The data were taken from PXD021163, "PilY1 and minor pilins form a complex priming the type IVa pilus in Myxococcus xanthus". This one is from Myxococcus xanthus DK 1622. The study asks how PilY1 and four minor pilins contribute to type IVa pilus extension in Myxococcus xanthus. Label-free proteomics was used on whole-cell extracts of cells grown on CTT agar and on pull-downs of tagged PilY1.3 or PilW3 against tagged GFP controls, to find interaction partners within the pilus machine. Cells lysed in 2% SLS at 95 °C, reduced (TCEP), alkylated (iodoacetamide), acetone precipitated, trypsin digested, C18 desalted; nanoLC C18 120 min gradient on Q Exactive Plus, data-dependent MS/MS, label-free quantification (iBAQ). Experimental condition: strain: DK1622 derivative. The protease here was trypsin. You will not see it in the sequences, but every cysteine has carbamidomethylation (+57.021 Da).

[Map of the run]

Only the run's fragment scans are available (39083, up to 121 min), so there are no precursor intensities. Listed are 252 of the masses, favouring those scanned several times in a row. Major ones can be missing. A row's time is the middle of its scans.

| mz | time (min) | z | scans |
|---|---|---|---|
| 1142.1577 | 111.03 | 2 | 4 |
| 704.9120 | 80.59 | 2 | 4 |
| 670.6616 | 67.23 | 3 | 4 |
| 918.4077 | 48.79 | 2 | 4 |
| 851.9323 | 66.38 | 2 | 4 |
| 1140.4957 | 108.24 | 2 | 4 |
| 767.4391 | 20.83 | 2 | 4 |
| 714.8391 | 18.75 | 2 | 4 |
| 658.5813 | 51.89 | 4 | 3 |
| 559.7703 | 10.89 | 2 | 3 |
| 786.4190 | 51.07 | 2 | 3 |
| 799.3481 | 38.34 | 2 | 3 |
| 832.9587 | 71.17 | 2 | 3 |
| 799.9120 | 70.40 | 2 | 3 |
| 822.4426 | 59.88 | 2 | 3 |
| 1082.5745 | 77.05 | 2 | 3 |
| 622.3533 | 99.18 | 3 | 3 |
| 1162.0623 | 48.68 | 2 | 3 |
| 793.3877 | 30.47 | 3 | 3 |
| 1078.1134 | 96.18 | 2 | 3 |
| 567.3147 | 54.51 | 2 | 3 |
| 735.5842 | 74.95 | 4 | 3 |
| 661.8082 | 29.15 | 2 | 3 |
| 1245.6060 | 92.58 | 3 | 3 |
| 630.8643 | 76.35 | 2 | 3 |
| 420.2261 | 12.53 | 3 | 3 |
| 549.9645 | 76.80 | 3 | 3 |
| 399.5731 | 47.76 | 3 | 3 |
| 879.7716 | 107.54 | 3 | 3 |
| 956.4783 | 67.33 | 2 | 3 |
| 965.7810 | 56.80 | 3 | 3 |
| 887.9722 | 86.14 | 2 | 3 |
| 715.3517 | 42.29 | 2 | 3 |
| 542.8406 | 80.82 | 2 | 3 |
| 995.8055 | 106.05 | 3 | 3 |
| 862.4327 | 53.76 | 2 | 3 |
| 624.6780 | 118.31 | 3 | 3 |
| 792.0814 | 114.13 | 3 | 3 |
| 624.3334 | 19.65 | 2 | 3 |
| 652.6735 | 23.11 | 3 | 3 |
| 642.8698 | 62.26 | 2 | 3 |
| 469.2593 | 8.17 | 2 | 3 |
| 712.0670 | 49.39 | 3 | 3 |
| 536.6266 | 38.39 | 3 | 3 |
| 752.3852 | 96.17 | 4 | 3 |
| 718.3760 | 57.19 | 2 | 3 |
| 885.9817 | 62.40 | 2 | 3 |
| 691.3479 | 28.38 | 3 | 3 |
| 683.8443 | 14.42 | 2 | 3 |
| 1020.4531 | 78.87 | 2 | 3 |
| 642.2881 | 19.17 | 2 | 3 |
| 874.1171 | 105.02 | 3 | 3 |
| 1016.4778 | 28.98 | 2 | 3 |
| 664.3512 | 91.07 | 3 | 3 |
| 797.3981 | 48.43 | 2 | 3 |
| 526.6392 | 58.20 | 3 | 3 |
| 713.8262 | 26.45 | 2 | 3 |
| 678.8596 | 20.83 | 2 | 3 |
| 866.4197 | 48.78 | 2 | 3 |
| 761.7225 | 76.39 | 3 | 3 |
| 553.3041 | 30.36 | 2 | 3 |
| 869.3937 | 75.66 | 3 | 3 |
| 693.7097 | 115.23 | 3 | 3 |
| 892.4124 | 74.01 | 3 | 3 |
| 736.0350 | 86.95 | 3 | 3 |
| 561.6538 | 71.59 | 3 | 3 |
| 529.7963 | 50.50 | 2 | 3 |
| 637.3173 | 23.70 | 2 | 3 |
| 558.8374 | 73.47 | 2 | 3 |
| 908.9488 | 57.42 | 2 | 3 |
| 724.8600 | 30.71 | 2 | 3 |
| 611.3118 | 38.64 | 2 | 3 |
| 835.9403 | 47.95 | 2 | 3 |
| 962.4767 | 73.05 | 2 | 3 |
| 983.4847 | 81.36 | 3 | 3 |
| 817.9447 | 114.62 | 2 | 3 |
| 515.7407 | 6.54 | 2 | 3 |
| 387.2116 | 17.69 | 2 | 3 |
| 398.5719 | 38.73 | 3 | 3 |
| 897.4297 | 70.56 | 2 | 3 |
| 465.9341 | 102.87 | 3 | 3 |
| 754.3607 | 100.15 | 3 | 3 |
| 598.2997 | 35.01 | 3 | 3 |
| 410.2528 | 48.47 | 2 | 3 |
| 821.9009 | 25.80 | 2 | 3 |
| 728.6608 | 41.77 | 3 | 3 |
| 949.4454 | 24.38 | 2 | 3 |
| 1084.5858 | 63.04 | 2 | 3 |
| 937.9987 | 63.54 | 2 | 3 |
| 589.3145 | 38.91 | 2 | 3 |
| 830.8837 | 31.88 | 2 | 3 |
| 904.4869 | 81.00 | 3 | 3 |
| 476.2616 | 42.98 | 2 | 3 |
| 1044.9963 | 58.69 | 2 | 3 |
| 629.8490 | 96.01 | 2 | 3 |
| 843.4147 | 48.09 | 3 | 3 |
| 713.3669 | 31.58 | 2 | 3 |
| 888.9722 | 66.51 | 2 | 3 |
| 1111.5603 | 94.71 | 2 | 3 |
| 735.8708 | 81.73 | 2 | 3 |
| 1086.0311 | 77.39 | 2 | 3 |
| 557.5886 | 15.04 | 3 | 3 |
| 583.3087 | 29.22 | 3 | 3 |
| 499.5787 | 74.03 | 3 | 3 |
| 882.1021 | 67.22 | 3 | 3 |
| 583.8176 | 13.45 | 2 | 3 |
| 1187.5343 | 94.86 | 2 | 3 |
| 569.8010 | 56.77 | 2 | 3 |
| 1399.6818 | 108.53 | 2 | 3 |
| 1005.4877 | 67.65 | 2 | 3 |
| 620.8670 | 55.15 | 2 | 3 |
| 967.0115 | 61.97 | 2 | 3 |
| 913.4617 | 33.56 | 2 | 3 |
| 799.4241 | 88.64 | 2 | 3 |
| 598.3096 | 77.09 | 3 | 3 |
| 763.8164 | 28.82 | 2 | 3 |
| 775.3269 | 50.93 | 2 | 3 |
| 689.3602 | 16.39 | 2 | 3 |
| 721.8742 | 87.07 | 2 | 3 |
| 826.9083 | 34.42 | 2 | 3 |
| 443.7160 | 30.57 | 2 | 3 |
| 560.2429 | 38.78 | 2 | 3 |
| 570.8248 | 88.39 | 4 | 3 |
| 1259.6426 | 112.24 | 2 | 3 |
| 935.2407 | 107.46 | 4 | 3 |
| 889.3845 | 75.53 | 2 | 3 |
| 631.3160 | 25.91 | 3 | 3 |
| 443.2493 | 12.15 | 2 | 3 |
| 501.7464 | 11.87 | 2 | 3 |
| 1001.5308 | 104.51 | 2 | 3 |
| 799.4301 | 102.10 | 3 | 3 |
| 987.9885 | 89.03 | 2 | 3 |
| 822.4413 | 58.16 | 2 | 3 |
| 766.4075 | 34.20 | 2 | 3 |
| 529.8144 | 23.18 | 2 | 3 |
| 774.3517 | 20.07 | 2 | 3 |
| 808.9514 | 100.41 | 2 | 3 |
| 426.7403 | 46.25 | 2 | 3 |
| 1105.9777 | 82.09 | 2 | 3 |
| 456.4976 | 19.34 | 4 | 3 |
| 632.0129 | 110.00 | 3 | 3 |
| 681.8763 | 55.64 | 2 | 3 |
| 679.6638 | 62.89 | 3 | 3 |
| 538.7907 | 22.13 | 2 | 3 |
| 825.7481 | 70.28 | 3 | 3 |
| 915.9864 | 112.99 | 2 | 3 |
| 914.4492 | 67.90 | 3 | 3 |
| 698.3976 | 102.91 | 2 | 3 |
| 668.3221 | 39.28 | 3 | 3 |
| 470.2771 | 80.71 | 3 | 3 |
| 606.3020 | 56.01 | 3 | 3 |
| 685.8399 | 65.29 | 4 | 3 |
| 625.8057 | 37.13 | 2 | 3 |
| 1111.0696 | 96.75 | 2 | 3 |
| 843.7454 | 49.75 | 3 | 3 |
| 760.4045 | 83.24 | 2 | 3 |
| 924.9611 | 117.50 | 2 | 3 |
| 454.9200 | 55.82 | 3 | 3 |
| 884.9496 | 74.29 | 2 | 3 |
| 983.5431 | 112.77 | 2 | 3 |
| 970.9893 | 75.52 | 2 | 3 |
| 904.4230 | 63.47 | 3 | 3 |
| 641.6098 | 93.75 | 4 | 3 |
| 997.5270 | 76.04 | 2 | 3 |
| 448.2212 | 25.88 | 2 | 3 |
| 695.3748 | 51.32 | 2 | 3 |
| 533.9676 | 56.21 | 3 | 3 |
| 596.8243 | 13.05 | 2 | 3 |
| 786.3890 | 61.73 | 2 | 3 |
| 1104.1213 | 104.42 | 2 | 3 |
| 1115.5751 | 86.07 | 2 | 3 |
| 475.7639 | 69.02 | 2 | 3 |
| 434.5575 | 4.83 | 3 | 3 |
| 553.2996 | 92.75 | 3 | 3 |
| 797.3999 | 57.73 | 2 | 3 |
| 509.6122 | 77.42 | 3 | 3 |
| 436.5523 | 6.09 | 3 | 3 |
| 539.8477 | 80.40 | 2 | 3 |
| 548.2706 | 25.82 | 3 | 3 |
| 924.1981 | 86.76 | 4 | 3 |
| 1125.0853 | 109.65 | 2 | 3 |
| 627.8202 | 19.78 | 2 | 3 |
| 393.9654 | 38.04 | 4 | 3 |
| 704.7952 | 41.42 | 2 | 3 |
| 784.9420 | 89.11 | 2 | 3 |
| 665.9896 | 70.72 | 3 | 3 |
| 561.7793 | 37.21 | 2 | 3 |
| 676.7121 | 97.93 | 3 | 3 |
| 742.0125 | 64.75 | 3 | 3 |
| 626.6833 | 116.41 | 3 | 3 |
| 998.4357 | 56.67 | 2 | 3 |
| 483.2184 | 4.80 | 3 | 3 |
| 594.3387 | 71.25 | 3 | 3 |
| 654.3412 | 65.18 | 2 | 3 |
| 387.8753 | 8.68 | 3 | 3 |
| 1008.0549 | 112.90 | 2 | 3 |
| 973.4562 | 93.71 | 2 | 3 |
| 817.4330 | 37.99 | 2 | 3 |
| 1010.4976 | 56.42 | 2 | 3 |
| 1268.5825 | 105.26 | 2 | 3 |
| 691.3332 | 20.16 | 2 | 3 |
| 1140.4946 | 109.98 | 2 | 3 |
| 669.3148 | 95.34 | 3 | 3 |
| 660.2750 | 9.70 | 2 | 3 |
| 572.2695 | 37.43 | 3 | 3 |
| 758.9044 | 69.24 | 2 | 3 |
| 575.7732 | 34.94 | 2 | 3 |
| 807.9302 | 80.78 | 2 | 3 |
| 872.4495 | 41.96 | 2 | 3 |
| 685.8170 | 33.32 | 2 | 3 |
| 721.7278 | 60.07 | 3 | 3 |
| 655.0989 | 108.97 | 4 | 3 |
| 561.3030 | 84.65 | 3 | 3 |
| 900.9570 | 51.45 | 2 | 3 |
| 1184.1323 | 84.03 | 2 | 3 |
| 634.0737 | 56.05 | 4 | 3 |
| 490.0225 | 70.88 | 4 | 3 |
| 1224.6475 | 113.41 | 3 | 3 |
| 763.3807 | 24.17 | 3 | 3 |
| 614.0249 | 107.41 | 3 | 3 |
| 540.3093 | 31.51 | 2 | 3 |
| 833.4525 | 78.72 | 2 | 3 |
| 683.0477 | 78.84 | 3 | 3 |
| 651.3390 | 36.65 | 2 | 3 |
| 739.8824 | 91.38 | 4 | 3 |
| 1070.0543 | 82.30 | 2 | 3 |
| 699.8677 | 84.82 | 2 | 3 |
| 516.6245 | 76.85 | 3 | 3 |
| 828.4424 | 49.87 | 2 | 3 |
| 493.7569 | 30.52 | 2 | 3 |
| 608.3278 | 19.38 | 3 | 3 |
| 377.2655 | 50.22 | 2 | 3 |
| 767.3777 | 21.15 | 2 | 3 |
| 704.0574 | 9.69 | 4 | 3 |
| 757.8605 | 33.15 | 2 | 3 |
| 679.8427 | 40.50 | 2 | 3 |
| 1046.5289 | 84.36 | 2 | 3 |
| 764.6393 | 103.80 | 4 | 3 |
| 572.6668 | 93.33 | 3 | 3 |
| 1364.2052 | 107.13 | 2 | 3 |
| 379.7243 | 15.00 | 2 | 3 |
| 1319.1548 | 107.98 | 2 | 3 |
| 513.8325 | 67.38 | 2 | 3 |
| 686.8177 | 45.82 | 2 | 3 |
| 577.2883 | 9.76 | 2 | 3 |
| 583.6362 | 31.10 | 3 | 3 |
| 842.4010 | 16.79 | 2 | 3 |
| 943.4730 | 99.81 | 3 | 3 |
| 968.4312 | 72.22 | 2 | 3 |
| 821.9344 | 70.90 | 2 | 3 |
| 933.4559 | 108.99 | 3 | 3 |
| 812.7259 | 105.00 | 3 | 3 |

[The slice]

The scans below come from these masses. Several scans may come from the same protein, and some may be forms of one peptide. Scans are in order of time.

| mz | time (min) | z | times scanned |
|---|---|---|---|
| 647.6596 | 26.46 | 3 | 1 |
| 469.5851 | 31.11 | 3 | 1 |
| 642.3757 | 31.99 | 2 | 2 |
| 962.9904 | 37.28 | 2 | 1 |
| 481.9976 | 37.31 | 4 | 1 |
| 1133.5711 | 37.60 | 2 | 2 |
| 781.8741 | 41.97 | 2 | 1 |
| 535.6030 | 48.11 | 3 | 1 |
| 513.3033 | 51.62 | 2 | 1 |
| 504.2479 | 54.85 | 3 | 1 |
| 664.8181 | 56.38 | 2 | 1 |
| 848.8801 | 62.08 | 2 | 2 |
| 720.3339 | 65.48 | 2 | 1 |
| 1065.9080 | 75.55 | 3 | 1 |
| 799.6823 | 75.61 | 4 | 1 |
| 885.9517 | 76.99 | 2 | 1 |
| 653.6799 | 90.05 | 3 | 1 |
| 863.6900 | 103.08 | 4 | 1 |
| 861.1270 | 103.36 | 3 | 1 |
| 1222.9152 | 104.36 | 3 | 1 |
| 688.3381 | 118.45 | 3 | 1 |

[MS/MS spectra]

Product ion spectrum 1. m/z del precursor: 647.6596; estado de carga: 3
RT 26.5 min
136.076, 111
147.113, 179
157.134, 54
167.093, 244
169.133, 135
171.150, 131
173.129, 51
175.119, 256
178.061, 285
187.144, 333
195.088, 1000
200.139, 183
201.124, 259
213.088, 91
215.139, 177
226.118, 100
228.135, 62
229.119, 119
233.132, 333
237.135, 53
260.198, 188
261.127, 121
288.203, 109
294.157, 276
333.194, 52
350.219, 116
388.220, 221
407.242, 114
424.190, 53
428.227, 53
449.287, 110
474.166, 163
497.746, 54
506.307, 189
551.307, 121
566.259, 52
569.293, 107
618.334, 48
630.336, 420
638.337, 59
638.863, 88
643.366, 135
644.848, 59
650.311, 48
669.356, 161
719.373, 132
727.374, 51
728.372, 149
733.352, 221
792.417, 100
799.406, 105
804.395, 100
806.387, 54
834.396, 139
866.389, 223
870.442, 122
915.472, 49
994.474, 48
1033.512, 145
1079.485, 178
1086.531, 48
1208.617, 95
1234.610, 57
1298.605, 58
Assigned peaks:
147.113	y1 +K
260.198	y2 +L
733.352	y6
804.395	y7 +A
1086.531	y10 +GPQ
1298.605	y12 +PD
195.088	b2 +GH
294.157	b3 +V
407.242	b4 +I
506.307	b5 +V
643.366	b6 +H
428.227	b8^2 +PD
569.293	b11^2 +GPQ
1208.617	b12 +A
669.356	y6-CH4SO
1234.610	y12-CH4SO
167.093	a2
350.219	int(HVI)
449.287	int(HVIV)
474.166	int(PNM[+15.9949]D)
566.259	int(PDGPQA)
Call: GHVIVHPDGPQAPNM[+15.9949]DLK
Conf.: secure, 99%
Competing matches: n/a
Protein: Biosynthetic arginine decarboxylase (speA, Q1D8R4)

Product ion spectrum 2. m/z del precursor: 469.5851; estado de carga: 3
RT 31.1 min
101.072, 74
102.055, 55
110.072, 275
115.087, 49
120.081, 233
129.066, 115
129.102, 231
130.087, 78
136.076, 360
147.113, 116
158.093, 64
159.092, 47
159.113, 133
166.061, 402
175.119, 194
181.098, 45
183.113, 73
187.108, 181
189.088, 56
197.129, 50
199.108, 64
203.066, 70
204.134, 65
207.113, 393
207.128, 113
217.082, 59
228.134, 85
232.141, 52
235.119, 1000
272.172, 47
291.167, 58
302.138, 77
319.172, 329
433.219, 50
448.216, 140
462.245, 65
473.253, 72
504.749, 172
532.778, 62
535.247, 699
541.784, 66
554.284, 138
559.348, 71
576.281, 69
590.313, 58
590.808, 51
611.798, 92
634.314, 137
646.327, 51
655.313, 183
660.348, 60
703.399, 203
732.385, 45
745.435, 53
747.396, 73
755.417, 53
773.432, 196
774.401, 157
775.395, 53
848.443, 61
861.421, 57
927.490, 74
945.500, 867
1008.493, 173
Assigned peaks:
175.119	y1 +R
232.141	y2 +G
319.172	y3 +S
448.216	y4 +E
535.247	y5 +S
634.314	y6 +V
747.396	y7 +L
848.443	y8 +T
945.500	y9 +P
473.253	y9^2
541.784	y10^2 +H
590.313	y11^2 +P
129.066	b2 +AG
228.134	b3 +V
462.245	b5 +PH
660.348	b7 +PT
773.432	b8 +L
158.093	y1-NH3
927.490	y9-H2O
532.778	y10-H2O^2
755.417	b8-H2O
101.072	a2
745.435	a8
181.098	int(PT-H2O)
189.088	int(SE-CO)
197.129	int(VP)
199.108	int(PT)
217.082	int(SE)
235.119	int(PH)
433.219	int(PHPT)
102.055	immonium E
110.072	immonium H
Call: AGVPHPTLVSESGR
Conf.: secure, 99%
Competing matches: n/a
Protein: Biosynthetic arginine decarboxylase (speA, Q1D8R4)
Looks chimeric with: VSDVFERPGMSGK (3+, m/z 470.23): y1 147.113, b2 187.108, y2 204.134, y3 291.167, y6 576.281, y7 732.385, y8 861.421, y9 1008.493

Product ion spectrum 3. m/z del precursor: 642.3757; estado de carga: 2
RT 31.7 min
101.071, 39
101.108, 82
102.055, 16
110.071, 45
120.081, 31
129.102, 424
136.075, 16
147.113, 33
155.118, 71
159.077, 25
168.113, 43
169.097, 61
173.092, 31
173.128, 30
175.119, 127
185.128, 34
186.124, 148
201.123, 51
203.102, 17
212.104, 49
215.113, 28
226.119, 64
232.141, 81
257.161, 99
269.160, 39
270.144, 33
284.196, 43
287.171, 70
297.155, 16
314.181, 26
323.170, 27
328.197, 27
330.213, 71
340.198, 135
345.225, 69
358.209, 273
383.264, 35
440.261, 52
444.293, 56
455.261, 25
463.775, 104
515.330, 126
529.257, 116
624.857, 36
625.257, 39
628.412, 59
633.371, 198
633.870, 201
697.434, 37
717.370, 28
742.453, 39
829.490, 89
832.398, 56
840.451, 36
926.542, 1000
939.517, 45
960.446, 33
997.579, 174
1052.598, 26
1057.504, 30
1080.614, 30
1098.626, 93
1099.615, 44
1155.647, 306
Assigned peaks:
175.119	y1 +R
232.141	y2 +G
345.225	y3 +I
444.293	y4 +V
515.330	y5 +A
628.412	y6 +L
742.453	y7 +N
829.490	y8 +S
926.542	y9 +P
463.775	y9^2
997.579	y10 +A
1098.626	y11 +T
1155.647	y12 +G
186.124	b2 +KG
287.171	b3 +T
358.209	b4 +A
455.261	b5 +P
840.451	b9
215.113	y2-NH3
328.197	y3-NH3
1080.614	y11-H2O
168.113	b2-H2O
169.097	b2-NH3
269.160	b3-H2O
270.144	b3-NH3
340.198	b4-H2O
101.108	a1
330.213	a4
633.371	precursor-H2O^2
159.077	int(GT)
173.092	int(TA)
185.128	int(LA)
284.196	int(LAV)
633.870	precursor-H2O^2 iso1
Call: KGTAPSNLAVIGR
Conf.: secure, 99%
Competing matches: n/a
Protein: UTP--glucose-1-phosphate uridylyltransferase (galU, Q1DCE1)
Looks chimeric with: DLPQDYNPPAR (2+, m/z 643.31): y4 440.261, y6 717.370, y7 832.398, y9 1057.504

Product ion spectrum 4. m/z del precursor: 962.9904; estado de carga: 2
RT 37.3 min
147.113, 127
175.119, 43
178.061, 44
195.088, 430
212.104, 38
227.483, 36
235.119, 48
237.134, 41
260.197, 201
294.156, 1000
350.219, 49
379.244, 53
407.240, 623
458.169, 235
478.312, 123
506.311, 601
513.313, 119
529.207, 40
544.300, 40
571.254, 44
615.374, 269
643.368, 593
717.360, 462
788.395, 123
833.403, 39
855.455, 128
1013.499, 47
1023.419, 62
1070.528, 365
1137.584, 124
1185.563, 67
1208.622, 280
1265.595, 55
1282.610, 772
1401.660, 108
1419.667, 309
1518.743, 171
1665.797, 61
Compared with scan 1, the neutral mass is about 15.99 Da lighter. Recurring here: that scan's b2, b3, b4, b5, b6, b12, y1 and y2. Shifted by that mass: that scan's y6 to 717.360, y7 to 788.395, y10 to 1070.528, y12 to 1282.610.
Assigned peaks:
147.113	y1 +K
260.197	y2 +L
717.360	y6
788.395	y7 +A
1013.499	y9 +PQ
1070.528	y10 +G
1185.563	y11 +D
1282.610	y12 +P
1419.667	y13 +H
1518.743	y14 +V
195.088	b2 +GH
294.156	b3 +V
407.240	b4 +I
506.311	b5 +V
643.368	b6 +H
855.455	b8 +PD
1137.584	b11 +GPQ
1208.622	b12 +A
1665.797	b16
833.403	b16^2
1265.595	y12-NH3
1401.660	y13-H2O
379.244	a4
478.312	a5
615.374	a6
212.104	int(PN)
235.119	int(HP)
237.134	int(HV)
350.219	int(HVI)
458.169	int(PNMD)
571.254	int(PNMDL)
Call: GHVIVHPDGPQAPNMDLK
Conf.: secure, 99%
Competing matches: n/a
Protein: Biosynthetic arginine decarboxylase (speA, Q1D8R4)

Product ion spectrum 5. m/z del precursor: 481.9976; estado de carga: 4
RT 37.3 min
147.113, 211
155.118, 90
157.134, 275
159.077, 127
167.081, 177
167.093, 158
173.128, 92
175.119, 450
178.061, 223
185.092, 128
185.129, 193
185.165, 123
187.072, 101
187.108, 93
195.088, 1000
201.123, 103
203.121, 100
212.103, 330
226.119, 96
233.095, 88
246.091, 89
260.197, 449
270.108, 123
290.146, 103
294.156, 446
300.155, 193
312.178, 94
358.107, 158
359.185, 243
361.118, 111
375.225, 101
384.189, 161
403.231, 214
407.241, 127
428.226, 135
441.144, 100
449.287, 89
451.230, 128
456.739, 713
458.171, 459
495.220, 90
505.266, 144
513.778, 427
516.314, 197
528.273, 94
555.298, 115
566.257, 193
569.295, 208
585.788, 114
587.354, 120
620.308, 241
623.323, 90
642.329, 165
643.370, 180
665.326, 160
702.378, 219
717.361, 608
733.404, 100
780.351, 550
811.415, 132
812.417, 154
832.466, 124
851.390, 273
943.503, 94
The same neutral mass as scan 4, in a different charge state and at about the same time. Shared peaks include that scan's b2, b3, b4, b6, y1, y2 and y6.
Assigned peaks:
147.113	y1 +K
260.197	y2 +L
375.225	y3 +D
620.308	y5 +NM
717.361	y6 +P
359.185	y6^2
623.323	y17^3
195.088	b2 +GH
294.156	b3 +V
407.241	b4 +I
643.370	b6 +VH
428.226	b8^2 +PD
456.739	b9^2 +G
505.266	b10^2 +P
569.295	b11^2 +Q
167.093	a2
642.329	precursor^3
270.108	int(PDG)
361.118	int(NMD)
449.287	int(HVIV)
458.171	int(PNMD)
495.220	int(PDGPQ)
566.257	int(PDGPQA)
Call: GHVIVHPDGPQAPNMDLK
Conf.: secure, 99%
Competing matches: n/a
Protein: Biosynthetic arginine decarboxylase (speA, Q1D8R4)

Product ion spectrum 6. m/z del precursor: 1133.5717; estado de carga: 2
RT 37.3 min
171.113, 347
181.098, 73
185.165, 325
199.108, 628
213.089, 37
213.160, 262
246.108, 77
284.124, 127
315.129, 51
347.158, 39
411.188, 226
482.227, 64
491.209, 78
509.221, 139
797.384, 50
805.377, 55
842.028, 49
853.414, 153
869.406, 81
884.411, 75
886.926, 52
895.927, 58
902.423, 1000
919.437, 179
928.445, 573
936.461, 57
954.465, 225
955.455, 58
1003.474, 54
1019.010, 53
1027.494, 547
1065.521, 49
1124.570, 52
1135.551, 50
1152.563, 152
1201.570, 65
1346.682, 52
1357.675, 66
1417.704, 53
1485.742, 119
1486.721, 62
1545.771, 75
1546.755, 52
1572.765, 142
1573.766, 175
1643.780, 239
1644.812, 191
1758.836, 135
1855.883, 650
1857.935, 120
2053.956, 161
Assigned peaks:
509.221	y6
805.377	y10
902.423	y11 +P
1003.474	y12 +T
1201.570	y14 +PT
1357.675	y15 +R
1485.742	y17 +GA
1572.765	y18 +S
1758.836	y20 +DA
1855.883	y21 +P
928.445	y21^2
1027.494	y23^2 +PT
213.160	b2 +LV
246.108	y3-H2O
347.158	y4-H2O
491.209	y6-H2O
884.411	y11-H2O
919.437	y21-H2O^2
1065.521	b24-NH3^2
185.165	a2
1124.570	precursor-H2O^2
171.113	int(PT-CO)
181.098	int(PT-H2O)
199.108	int(PT)
213.089	int(PD)
284.124	int(PDA)
411.188	int(PTPD)
482.227	int(PTPDA)
1573.766	y18 iso1
Call: LVPTPDASGARPTTPPAGASGTSGT
Conf.: secure, 99%
Competing matches: n/a
Protein: Biosynthetic arginine decarboxylase (speA, Q1D8R4)

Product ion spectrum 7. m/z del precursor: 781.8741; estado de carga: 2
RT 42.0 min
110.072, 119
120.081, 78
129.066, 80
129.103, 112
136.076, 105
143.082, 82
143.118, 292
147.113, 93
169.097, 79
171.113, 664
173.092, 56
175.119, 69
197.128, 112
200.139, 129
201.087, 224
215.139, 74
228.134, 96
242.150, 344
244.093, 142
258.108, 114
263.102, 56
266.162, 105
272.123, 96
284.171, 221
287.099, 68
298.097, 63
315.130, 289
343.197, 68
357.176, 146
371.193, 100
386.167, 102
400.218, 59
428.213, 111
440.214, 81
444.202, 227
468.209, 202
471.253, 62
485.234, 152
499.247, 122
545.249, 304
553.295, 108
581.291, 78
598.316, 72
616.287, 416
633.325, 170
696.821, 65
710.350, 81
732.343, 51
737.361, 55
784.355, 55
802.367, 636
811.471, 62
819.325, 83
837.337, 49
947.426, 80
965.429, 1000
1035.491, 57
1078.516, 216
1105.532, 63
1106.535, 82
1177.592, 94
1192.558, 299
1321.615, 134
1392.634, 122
Assigned peaks:
147.113	y1 +K
284.171	y2 +H
444.202	y3 +C
545.249	y4 +T
616.287	y5 +A
802.367	y6 +W
965.429	y7 +Y
1078.516	y8 +I
1192.558	y9 +N
1392.634	y11 +AE
696.821	y11^2
732.343	y12^2 +A
171.113	b2 +VA
242.150	b3 +A
371.193	b4 +E
485.234	b5 +N
598.316	b6 +I
129.103	y1-H2O
266.162	y2-H2O
784.355	y6-H2O
947.426	y7-H2O
468.209	b5-NH3
581.291	b6-NH3
143.118	a2
343.197	a4
143.082	int(AA)
173.092	int(AT)
200.139	int(NI-CO)
201.087	int(AE)
228.134	int(NI)
244.093	int(EN)
272.123	int(AAE)
298.097	int(CH)
315.130	int(AEN)
357.176	int(ENI)
386.167	int(AAEN)
428.213	int(AENI)
110.072	immonium H
136.076	immonium Y
Call: VAAENIYWATCHK
Conf.: secure, 99%
Competing matches: n/a
Protein: Biosynthetic arginine decarboxylase (speA, Q1D8R4)

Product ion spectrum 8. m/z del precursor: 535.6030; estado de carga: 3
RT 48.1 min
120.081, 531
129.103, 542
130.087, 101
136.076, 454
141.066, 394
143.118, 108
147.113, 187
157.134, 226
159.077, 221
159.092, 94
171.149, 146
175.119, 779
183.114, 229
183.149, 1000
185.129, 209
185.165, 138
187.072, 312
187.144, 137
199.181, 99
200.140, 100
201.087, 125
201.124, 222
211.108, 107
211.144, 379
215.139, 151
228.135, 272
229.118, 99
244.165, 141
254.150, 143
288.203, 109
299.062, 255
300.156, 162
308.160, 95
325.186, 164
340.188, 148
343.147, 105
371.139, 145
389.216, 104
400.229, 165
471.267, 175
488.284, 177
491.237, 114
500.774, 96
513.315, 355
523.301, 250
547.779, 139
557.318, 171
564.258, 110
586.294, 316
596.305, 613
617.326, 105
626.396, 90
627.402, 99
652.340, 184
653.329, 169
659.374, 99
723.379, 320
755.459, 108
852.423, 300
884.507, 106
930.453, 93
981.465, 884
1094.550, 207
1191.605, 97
Assigned peaks:
175.119	y1 +R
523.301	y4 +GYK
652.340	y5 +E
723.379	y6 +A
852.423	y7 +E
981.465	y8 +E
491.237	y8^2
1094.550	y9 +I
547.779	y9^2
1191.605	y10 +P
596.305	y10^2
653.329	y11^2 +N
187.072	b2 +AD
300.156	b3 +L
159.077	a2
325.186	int(LNP)
340.188	int(PIE)
136.076	immonium Y
Call: ADLNPIEEAEGYKR
Conf.: secure, 99%
Competing matches: n/a
Protein: Chromosome-partitioning protein ParB (parB, Q1CVJ4)

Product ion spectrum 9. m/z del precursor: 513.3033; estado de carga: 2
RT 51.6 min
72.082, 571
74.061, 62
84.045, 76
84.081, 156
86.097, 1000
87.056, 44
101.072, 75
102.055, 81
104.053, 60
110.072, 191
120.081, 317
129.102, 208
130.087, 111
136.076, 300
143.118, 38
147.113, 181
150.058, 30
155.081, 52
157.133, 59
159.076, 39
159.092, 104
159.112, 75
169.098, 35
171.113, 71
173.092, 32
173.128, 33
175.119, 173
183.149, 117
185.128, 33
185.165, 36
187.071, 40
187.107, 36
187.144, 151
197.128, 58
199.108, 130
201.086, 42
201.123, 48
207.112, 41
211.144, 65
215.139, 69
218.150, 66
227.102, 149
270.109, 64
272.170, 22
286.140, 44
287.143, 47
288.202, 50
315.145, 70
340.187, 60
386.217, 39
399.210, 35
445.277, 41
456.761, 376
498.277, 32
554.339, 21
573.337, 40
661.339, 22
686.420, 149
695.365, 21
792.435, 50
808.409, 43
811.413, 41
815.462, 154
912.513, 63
Assigned peaks:
147.113	y1 +K
218.150	y2 +A
445.277	y4 +NL
573.337	y5 +Q
686.420	y6 +L
815.462	y7 +E
912.513	y8 +P
456.761	y8^2
211.144	b2 +LP
340.187	b3 +E
129.102	y1-H2O
130.087	y1-NH3
201.123	y2-NH3
183.149	a2
84.045	immonium E-H2O
84.081	immonium K-NH3
86.097	immonium L/I
87.056	immonium N
101.072	immonium Q
102.055	immonium E
Call: LPELQNLAK
Conf.: secure, 99%
Competing matches: n/a
Protein: Chromosome-partitioning protein ParB (parB, Q1CVJ4)

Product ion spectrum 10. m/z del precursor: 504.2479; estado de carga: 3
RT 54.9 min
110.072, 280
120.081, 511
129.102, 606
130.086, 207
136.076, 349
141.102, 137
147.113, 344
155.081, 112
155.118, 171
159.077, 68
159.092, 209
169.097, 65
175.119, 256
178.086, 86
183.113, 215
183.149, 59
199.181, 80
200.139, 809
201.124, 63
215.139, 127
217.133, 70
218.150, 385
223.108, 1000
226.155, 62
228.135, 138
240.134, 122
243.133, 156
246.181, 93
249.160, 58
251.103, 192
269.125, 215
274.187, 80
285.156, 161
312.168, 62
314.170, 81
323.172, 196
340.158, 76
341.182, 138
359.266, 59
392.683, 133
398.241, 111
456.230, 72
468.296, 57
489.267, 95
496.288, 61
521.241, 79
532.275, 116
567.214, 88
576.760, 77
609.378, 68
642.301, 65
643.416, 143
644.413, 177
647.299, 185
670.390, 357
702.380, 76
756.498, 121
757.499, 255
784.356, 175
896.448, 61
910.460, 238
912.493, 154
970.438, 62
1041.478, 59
Assigned peaks:
147.113	y1 +K
218.150	y2 +A
532.275	y5 +AQD
647.299	y6 +D
784.356	y7 +H
392.683	y7^2
970.438	y8 +W
1041.478	y9 +A
521.241	y9^2
642.301	y11^2 +LE
228.135	b2 +NL
129.102	y1-H2O
130.086	y1-NH3
201.124	y2-NH3
576.760	y10-H2O^2
200.139	a2
314.170	int(LEA)
110.072	immonium H
159.092	immonium W
Call: NLLEAWHDAQDAK
Conf.: secure, 99%
Competing matches: n/a
Protein: Biosynthetic arginine decarboxylase (speA, Q1D8R4)

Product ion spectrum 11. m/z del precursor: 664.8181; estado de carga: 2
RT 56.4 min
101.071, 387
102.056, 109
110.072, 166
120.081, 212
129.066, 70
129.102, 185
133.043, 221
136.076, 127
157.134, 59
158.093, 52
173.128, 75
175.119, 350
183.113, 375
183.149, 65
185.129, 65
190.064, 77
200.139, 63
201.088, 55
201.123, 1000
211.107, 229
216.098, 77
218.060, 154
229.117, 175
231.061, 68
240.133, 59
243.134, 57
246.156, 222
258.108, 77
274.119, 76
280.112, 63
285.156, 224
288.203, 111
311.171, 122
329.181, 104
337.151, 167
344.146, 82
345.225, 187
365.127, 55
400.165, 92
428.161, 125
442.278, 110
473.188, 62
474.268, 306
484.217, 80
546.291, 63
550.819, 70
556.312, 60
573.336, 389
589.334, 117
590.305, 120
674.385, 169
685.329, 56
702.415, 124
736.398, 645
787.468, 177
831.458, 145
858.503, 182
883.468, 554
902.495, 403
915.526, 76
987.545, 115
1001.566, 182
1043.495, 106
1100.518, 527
Assigned peaks:
175.119	y1 +R
246.156	y2 +A
345.225	y3 +V
474.268	y4 +E
573.336	y5 +V
736.398	y6 +Y
883.468	y7 +F
1043.495	y8 +C
1100.518	y9 +G
229.117	b2 +EV
158.093	y1-NH3
556.312	y5-NH3
211.107	b2-H2O
428.161	b4-H2O
102.056	a1
201.123	a2
190.064	int(GC-CO)
218.060	int(GC)
365.127	int(GCF)
120.081	immonium F
133.043	immonium C(cam)
136.076	immonium Y
Call: EVGCFYVEVAR
Conf.: secure, 99%
Competing matches: n/a
Protein: Biosynthetic arginine decarboxylase (speA, Q1D8R4)
Looks chimeric with: LSQVAELTLEAR (2+, m/z 665.37): b3 329.181, y5 589.334, y6 702.415, y7 831.458, y8 902.495, y9 1001.566

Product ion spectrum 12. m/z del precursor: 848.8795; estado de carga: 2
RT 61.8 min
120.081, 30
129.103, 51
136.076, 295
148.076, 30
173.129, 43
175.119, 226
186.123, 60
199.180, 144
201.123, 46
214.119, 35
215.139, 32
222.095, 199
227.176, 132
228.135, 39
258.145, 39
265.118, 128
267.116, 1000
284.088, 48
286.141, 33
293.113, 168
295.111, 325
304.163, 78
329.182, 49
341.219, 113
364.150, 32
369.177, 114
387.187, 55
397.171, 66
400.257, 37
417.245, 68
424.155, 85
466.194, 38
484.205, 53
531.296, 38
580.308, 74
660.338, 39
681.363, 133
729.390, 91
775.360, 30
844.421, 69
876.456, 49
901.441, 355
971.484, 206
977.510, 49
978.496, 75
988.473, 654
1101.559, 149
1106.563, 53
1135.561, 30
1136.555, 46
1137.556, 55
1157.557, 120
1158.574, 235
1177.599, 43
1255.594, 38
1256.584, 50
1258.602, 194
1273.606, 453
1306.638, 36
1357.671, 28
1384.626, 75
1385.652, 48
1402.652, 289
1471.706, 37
Assigned peaks:
175.119	y1 +R
304.163	y2 +E
417.245	y3 +L
580.308	y4 +Y
681.363	y5 +T
844.421	y6 +Y
901.441	y7 +G
988.473	y8 +S
1101.559	y9 +L
1158.574	y10 +G
1273.606	y11 +D
1402.652	y12 +E
295.111	b2 +MY
424.155	b3 +E
1255.594	y11-H2O
1256.584	y11-NH3
1384.626	y12-H2O
267.116	a2
173.129	int(LS-CO)
201.123	int(LS)
258.145	int(GLS)
265.118	int(YT)
286.141	int(DGL)
293.113	int(YE)
136.076	immonium Y
Call: MYEDGLSGYTYLER
Conf.: secure, 99%
Competing matches: n/a
Protein: Biosynthetic arginine decarboxylase (speA, Q1D8R4)
Looks chimeric with: ILNVTGEPVDEMGPVK (2+, m/z 849.44): b2 227.176, b3 341.219, y4 400.257, y5 531.296, y6 660.338, y7 775.360, y9 971.484, y11 1157.557, y12 1258.602, y13 1357.671, y14 1471.706

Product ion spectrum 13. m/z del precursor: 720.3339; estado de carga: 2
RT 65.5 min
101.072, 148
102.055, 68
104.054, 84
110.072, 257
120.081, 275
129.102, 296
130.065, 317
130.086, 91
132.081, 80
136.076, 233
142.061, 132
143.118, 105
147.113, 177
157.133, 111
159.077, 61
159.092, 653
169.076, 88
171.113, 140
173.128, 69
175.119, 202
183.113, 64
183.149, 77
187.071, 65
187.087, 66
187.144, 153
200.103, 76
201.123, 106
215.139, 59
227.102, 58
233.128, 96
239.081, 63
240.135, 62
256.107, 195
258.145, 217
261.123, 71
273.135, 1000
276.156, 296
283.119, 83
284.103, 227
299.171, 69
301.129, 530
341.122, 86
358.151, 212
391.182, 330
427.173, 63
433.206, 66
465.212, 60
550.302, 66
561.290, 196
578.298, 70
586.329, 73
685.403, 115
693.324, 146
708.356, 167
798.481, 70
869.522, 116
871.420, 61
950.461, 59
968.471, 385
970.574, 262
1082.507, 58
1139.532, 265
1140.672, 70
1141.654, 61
Assigned peaks:
147.113	y1 +K
276.156	y2 +E
391.182	y3 +N[+0.9840]
561.290	y5 +GI
708.356	y6 +F
871.420	y7 +Y
968.471	y8 +P
1082.507	y9 +N
1139.532	y10 +G
301.129	b2 +NW
358.151	b3 +G
129.102	y1-H2O
130.086	y1-NH3
258.145	y2-H2O
950.461	y8-H2O
283.119	b2-H2O
284.103	b2-NH3
341.122	b3-NH3
273.135	a2
143.118	int(GI-CO)
171.113	int(GI)
233.128	int(PY-CO)
261.123	int(PY)
433.206	int(FGIN[+0.9840])
465.212	int(PYFG)
578.298	int(PYFGI)
693.324	int(PYFGIN[+0.9840])
102.055	immonium E
120.081	immonium F
136.076	immonium Y
159.092	immonium W
Call: NWGNPYFGIN[+0.9840]EK
Conf.: secure, 99%
Competing matches: n/a
Protein: Biosynthetic arginine decarboxylase (speA, Q1D8R4)

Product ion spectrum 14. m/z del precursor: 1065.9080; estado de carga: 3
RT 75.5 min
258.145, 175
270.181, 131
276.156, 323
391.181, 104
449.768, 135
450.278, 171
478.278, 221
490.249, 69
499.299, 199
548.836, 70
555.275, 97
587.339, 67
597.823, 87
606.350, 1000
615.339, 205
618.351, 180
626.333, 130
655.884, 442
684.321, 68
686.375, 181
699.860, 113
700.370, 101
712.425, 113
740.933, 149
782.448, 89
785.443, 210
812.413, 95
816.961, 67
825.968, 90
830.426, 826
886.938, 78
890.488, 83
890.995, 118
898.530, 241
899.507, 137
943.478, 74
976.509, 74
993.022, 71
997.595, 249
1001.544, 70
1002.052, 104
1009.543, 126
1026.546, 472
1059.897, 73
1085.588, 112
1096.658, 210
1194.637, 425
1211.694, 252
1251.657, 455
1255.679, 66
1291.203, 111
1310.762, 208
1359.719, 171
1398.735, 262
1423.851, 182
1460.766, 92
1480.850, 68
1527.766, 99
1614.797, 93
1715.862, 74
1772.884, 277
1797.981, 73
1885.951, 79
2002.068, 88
Assigned peaks:
276.156	y2 +EK
391.181	y3 +D
490.249	y4 +V
618.351	y5 +K
830.426	y7 +PD
1026.546	y9 +PV
1194.637	y11 +PA
597.823	y11^2
1251.657	y12 +G
626.333	y12^2
1398.735	y13 +F
699.860	y13^2
1527.766	y14 +E
1614.797	y15 +S
1715.862	y16 +T
1772.884	y17 +G
886.938	y17^2
1885.951	y18 +L
943.478	y18^2
993.022	y19^2 +V
1255.679	y24^2
1291.203	y25^2 +A
1359.719	y26^2 +H
270.181	b3 +AVV
478.278	b5 +AH
615.339	b6 +H
686.375	b7 +A
785.443	b8 +V
898.530	b9 +L
449.768	b9^2
997.595	b10 +V
499.299	b10^2
1096.658	b11 +V
548.836	b11^2
1211.694	b12 +D
606.350	b12^2
1310.762	b13 +V
655.884	b13^2
1423.851	b14 +L
712.425	b14^2
1480.850	b15 +G
740.933	b15^2
1797.981	b18 +TSE
899.507	b18^2
2002.068	b20 +FG
1001.544	b20^2
1085.588	b22^2 +PA
1460.766	b29^2
258.145	y2-H2O
812.413	y7-H2O
782.448	b16-H2O^2
825.968	b17-H2O^2
890.488	b18-H2O^2
587.339	a6
1059.897	precursor-H2O^3
555.275	int(PDKVD)
684.321	int(PDKVDE)
890.995	b18-H2O^2 iso1
1002.052	b20^2 iso1
Call: AVVAHHAVLVVDVLGTSEFGPAPVPDKVDEK
Conf.: secure, 99%
Competing matches: n/a
Protein: Biosynthetic arginine decarboxylase (speA, Q1D8R4)

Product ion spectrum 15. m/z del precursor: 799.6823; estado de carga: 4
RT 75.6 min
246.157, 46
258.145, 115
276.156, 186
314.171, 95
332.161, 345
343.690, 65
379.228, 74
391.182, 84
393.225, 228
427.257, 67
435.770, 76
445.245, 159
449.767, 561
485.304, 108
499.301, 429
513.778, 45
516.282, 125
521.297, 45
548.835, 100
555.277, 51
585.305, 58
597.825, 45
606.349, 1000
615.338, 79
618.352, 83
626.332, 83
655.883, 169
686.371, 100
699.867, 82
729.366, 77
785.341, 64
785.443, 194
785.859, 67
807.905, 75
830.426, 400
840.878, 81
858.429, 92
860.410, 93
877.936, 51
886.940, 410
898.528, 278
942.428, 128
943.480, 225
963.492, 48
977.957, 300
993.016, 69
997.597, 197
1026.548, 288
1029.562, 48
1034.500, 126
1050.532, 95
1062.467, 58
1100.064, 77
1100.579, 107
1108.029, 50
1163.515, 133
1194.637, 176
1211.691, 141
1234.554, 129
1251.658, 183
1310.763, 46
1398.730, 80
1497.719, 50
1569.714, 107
The same neutral mass as scan 14, at another charge and at about the same time. Shared peaks include that scan's y11^2, y12, y12^2, y13, y13^2, y17^2, y18^2 and y19^2.
Assigned peaks:
276.156	y2 +EK
391.182	y3 +D
618.352	y5 +KV
830.426	y7 +PD
1026.548	y9 +PV
513.778	y9^2
1194.637	y11 +PA
597.825	y11^2
1251.658	y12 +G
626.332	y12^2
1398.730	y13 +F
699.867	y13^2
807.905	y15^2 +SE
858.429	y16^2 +T
886.940	y17^2 +G
943.480	y18^2 +L
993.016	y19^2 +V
1050.532	y20^2 +D
1100.064	y21^2 +V
615.338	b6
686.371	b7 +A
343.690	b7^2
785.443	b8 +V
393.225	b8^2
898.528	b9 +L
449.767	b9^2
997.597	b10 +V
499.301	b10^2
548.835	b11^2 +V
1211.691	b12 +D
606.349	b12^2
1310.763	b13 +V
655.883	b13^2
258.145	y2-H2O
877.936	y17-H2O^2
314.171	int(VVD)
427.257	int(LVVD)
555.277	int(PDKVD)
Call: AVVAHHAVLVVDVLGTSEFGPAPVPDKVDEK
Conf.: secure, 99%
Competing matches: n/a
Protein: Biosynthetic arginine decarboxylase (speA, Q1D8R4)

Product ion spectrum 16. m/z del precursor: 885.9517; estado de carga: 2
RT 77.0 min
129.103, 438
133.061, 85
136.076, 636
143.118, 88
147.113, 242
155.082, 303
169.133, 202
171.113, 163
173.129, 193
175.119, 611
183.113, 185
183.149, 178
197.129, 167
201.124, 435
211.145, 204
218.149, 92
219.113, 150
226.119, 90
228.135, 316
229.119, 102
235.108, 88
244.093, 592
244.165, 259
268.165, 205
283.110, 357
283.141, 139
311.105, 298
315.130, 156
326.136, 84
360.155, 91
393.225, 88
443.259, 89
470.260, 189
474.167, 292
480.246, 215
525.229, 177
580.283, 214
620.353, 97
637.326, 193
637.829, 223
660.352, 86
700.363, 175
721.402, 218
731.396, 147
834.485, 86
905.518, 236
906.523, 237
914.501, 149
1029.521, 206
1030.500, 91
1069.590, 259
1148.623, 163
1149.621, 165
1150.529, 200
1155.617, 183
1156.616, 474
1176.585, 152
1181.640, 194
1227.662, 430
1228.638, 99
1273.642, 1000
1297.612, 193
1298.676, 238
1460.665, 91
Assigned peaks: no ion series assigned
Call: no peptide assigned

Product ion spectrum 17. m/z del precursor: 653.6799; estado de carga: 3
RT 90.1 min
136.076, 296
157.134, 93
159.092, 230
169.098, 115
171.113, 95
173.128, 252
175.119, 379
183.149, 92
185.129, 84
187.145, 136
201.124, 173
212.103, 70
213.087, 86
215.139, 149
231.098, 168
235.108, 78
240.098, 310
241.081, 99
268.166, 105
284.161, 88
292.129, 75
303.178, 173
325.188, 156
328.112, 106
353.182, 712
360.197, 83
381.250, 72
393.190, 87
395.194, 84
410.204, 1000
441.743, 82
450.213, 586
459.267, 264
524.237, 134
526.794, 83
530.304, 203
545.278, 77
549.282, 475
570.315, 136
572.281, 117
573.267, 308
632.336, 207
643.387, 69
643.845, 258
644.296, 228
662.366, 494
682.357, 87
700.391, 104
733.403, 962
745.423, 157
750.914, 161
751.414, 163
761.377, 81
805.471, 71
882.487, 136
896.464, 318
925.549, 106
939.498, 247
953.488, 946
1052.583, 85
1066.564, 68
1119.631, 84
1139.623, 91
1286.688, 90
Assigned peaks:
175.119	y1 +R
303.178	y2 +Q
632.336	y5 +SLE
745.423	y6 +L
882.487	y7 +H
441.743	y7^2
939.498	y8 +G
1052.583	y9 +L
526.794	y9^2
1139.623	y10 +S
570.315	y10^2
1286.688	y11 +F
643.845	y11^2
700.391	y12^2 +L
750.914	y13^2 +T
241.081	b2-H2O
328.112	b3-H2O
231.098	a2
751.414	y13^2 iso1
Call: EESLTLFSLGHLSLEQR
Conf.: secure, 99%
Competing matches: n/a
Protein: Biosynthetic arginine decarboxylase (speA, Q1D8R4)

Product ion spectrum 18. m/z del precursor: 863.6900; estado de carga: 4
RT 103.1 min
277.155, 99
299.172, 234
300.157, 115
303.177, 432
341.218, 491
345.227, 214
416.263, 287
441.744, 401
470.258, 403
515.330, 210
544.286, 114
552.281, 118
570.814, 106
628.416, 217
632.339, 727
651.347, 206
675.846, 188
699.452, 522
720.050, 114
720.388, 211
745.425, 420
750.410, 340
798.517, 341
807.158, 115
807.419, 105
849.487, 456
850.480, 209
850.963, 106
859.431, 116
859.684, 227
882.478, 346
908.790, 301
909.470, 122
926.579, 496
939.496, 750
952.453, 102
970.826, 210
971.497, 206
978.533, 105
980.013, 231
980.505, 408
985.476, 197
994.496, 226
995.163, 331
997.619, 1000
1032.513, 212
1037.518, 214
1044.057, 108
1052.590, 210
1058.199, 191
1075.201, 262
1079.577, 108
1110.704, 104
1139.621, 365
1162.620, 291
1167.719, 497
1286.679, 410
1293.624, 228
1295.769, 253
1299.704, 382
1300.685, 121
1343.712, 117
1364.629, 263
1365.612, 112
Assigned peaks:
303.177	y2 +QR
632.339	y5 +SLE
745.425	y6 +L
882.478	y7 +H
441.744	y7^2
939.496	y8 +G
1052.590	y9 +L
1139.621	y10 +S
1286.679	y11 +F
850.963	y15^2
980.013	y17^2 +EE
1044.057	y18^2 +K
1079.577	y19^2 +A
720.050	y19^3
908.790	y24^3
970.826	y25^3 +W
994.496	y26^3 +A
1037.518	y27^3 +E
1075.201	y28^3 +L
341.218	b3 +NLL
470.258	b4 +E
1364.629	b12
971.497	y17-NH3^2
720.388	y19^3 iso1
Call: NLLEAWHDAQDAKEESLTLFSLGHLSLEQR isolated at M+1
Conf.: secure, 98%
Competing matches: n/a
Protein: Biosynthetic arginine decarboxylase (speA, Q1D8R4)

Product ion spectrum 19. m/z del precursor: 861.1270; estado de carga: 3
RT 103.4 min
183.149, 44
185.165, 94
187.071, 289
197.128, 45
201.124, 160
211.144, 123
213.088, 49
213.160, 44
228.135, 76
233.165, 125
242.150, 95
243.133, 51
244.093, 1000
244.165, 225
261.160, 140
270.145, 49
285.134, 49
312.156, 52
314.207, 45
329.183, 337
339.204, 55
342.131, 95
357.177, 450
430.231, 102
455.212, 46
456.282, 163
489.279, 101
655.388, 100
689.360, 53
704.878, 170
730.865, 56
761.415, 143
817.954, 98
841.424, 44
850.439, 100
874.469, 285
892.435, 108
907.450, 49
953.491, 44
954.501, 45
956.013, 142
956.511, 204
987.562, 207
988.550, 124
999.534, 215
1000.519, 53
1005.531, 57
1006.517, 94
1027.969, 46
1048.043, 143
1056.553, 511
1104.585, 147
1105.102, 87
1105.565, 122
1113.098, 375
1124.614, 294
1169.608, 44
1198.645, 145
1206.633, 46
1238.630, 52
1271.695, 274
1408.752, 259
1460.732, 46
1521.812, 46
Assigned peaks:
489.279	y4
874.469	y8
987.562	y9 +L
1124.614	y10 +H
1271.695	y11 +F
1408.752	y12 +H
704.878	y12^2
1521.812	y13 +L
761.415	y13^2
817.954	y14^2 +L
956.013	y16^2 +FE
999.534	y17^2 +S
1056.553	y18^2 +N
1113.098	y19^2 +L
187.071	b2 +DA
244.093	b3 +G
357.177	b4 +L
1048.043	y18-NH3^2
1104.585	y19-NH3^2
329.183	a4
201.124	int(IS)
228.135	int(LN)
242.150	int(QI)
243.133	int(EL)
285.134	int(HF)
956.511	y16^2 iso1
Call: DAGLLNSFELLHFHLGSQISNIR
Conf.: secure, 99%
Competing matches: n/a
Protein: Biosynthetic arginine decarboxylase (speA, Q1D8R4)

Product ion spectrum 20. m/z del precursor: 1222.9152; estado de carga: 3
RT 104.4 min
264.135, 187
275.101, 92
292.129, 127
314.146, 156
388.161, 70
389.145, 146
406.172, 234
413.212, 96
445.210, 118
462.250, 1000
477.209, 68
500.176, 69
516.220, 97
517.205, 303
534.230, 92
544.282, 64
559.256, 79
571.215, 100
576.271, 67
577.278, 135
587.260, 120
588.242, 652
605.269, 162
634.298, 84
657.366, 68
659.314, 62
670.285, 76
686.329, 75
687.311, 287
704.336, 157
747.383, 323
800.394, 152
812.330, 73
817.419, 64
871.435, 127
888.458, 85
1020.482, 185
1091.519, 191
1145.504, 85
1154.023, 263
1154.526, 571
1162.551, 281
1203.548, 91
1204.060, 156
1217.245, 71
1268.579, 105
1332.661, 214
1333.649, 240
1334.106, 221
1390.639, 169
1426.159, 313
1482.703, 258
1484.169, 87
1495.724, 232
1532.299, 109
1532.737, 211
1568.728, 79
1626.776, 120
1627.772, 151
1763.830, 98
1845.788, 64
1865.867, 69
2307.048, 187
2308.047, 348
Assigned peaks:
462.250	y4
577.278	y5 +D
634.298	y6 +G
747.383	y7 +L
1020.482	y10 +GTD
1091.519	y11 +A
1162.551	y12 +A
1332.661	y14 +GI
1495.724	y15 +Y
1626.776	y16 +M
1763.830	y17 +H
2307.048	y22
1154.023	y22^2
1203.548	y23^2 +V
292.129	b2 +QY
406.172	b3 +N
534.230	b4 +Q
605.269	b5 +A
704.336	b6 +V
817.419	b7 +I
888.458	b8 +A
275.101	b2-NH3
388.161	b3-H2O
389.145	b3-NH3
516.220	b4-H2O
517.205	b4-NH3
587.260	b5-H2O
588.242	b5-NH3
686.329	b6-H2O
687.311	b6-NH3
800.394	b7-NH3
871.435	b8-NH3
264.135	a2
1217.245	precursor-NH3^3
314.146	int(NQA)
413.212	int(NQAV)
445.210	int(ALME)
477.209	int(YNQA)
1154.526	y22^2 iso1
1204.060	y23^2 iso1
1627.772	y16 iso1
2308.047	y22 iso1
Call: QYNQAVIALMEVPESETHMYGIAAGTDLGDGVMR
Conf.: secure, 99%
Competing matches: n/a
Protein: UTP--glucose-1-phosphate uridylyltransferase (galU, Q1DCE1)

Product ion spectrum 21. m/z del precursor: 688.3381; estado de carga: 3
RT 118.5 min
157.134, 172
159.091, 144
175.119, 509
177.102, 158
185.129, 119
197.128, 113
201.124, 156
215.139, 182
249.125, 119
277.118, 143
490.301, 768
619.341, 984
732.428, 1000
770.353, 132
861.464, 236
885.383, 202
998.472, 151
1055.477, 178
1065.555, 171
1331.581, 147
Assigned peaks:
175.119	y1 +R
490.301	y4 +TTL
619.341	y5 +E
732.428	y6 +L
861.464	y7 +E
1065.555	y9 +GF
770.353	b7
885.383	b8 +D
998.472	b9 +I
1055.477	b10 +G
1331.581	b12 +FE
157.134	int(AI-CO)
185.129	int(AI)
197.128	int(TL-H2O)
215.139	int(TL)
249.125	int(FE-CO)
277.118	int(FE)
Call: GAIEDHFDIGFELETTLR
Conf.: secure, 99%
Competing matches: n/a
Protein: UTP--glucose-1-phosphate uridylyltransferase (galU, Q1DCE1)

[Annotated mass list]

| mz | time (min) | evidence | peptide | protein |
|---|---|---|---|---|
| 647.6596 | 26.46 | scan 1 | GHVIVHPDGPQAPNM[+15.9949]DLK | speA |
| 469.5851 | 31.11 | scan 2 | AGVPHPTLVSESGR | speA |
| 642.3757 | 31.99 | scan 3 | KGTAPSNLAVIGR | galU |
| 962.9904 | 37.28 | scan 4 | GHVIVHPDGPQAPNMDLK | speA |
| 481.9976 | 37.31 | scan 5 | GHVIVHPDGPQAPNMDLK | speA |
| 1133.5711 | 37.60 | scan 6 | LVPTPDASGARPTTPPAGASGTSGT | speA |
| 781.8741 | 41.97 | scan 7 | VAAENIYWATCHK | speA |
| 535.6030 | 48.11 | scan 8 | ADLNPIEEAEGYKR | parB |
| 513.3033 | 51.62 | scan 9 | LPELQNLAK | parB |
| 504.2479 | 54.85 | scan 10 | NLLEAWHDAQDAK | speA |
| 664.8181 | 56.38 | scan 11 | EVGCFYVEVAR | speA |
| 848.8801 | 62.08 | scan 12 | MYEDGLSGYTYLER | speA |
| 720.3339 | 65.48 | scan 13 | NWGNPYFGIN[+0.9840]EK | speA |
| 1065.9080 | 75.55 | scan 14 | AVVAHHAVLVVDVLGTSEFGPAPVPDKVDEK | speA |
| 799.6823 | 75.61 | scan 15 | AVVAHHAVLVVDVLGTSEFGPAPVPDKVDEK | speA |
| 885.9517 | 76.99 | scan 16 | not assigned | - |
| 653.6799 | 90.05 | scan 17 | EESLTLFSLGHLSLEQR | speA |
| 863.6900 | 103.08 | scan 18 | NLLEAWHDAQDAKEESLTLFSLGHLSLEQR isolated at M+1 | speA |
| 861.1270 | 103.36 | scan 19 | DAGLLNSFELLHFHLGSQISNIR | speA |
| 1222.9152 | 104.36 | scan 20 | QYNQAVIALMEVPESETHMYGIAAGTDLGDGVMR | galU |
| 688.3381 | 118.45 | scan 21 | GAIEDHFDIGFELETTLR | galU |

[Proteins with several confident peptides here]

- Scans 1, 2, 4, 5, 6, 7, 10, 11, 12, 13, 14, 15, 17, 18 and 19: 12 peptides of Biosynthetic arginine decarboxylase (speA, Q1D8R4). These scans cover residues 43-72, 260-282, 290-300, 351-395, 414-456, 644-657 and 672-696 of its 696 residues.
- Scans 3, 20 and 21: 3 peptides of UTP--glucose-1-phosphate uridylyltransferase (galU, Q1DCE1). These scans cover residues 70-87, 159-192 and 202-214 of its 300 residues.
- Scans 8 and 9: 2 peptides of Chromosome-partitioning protein ParB (parB, Q1CVJ4). These scans cover residues 131-144 and 203-211 of its 296 residues.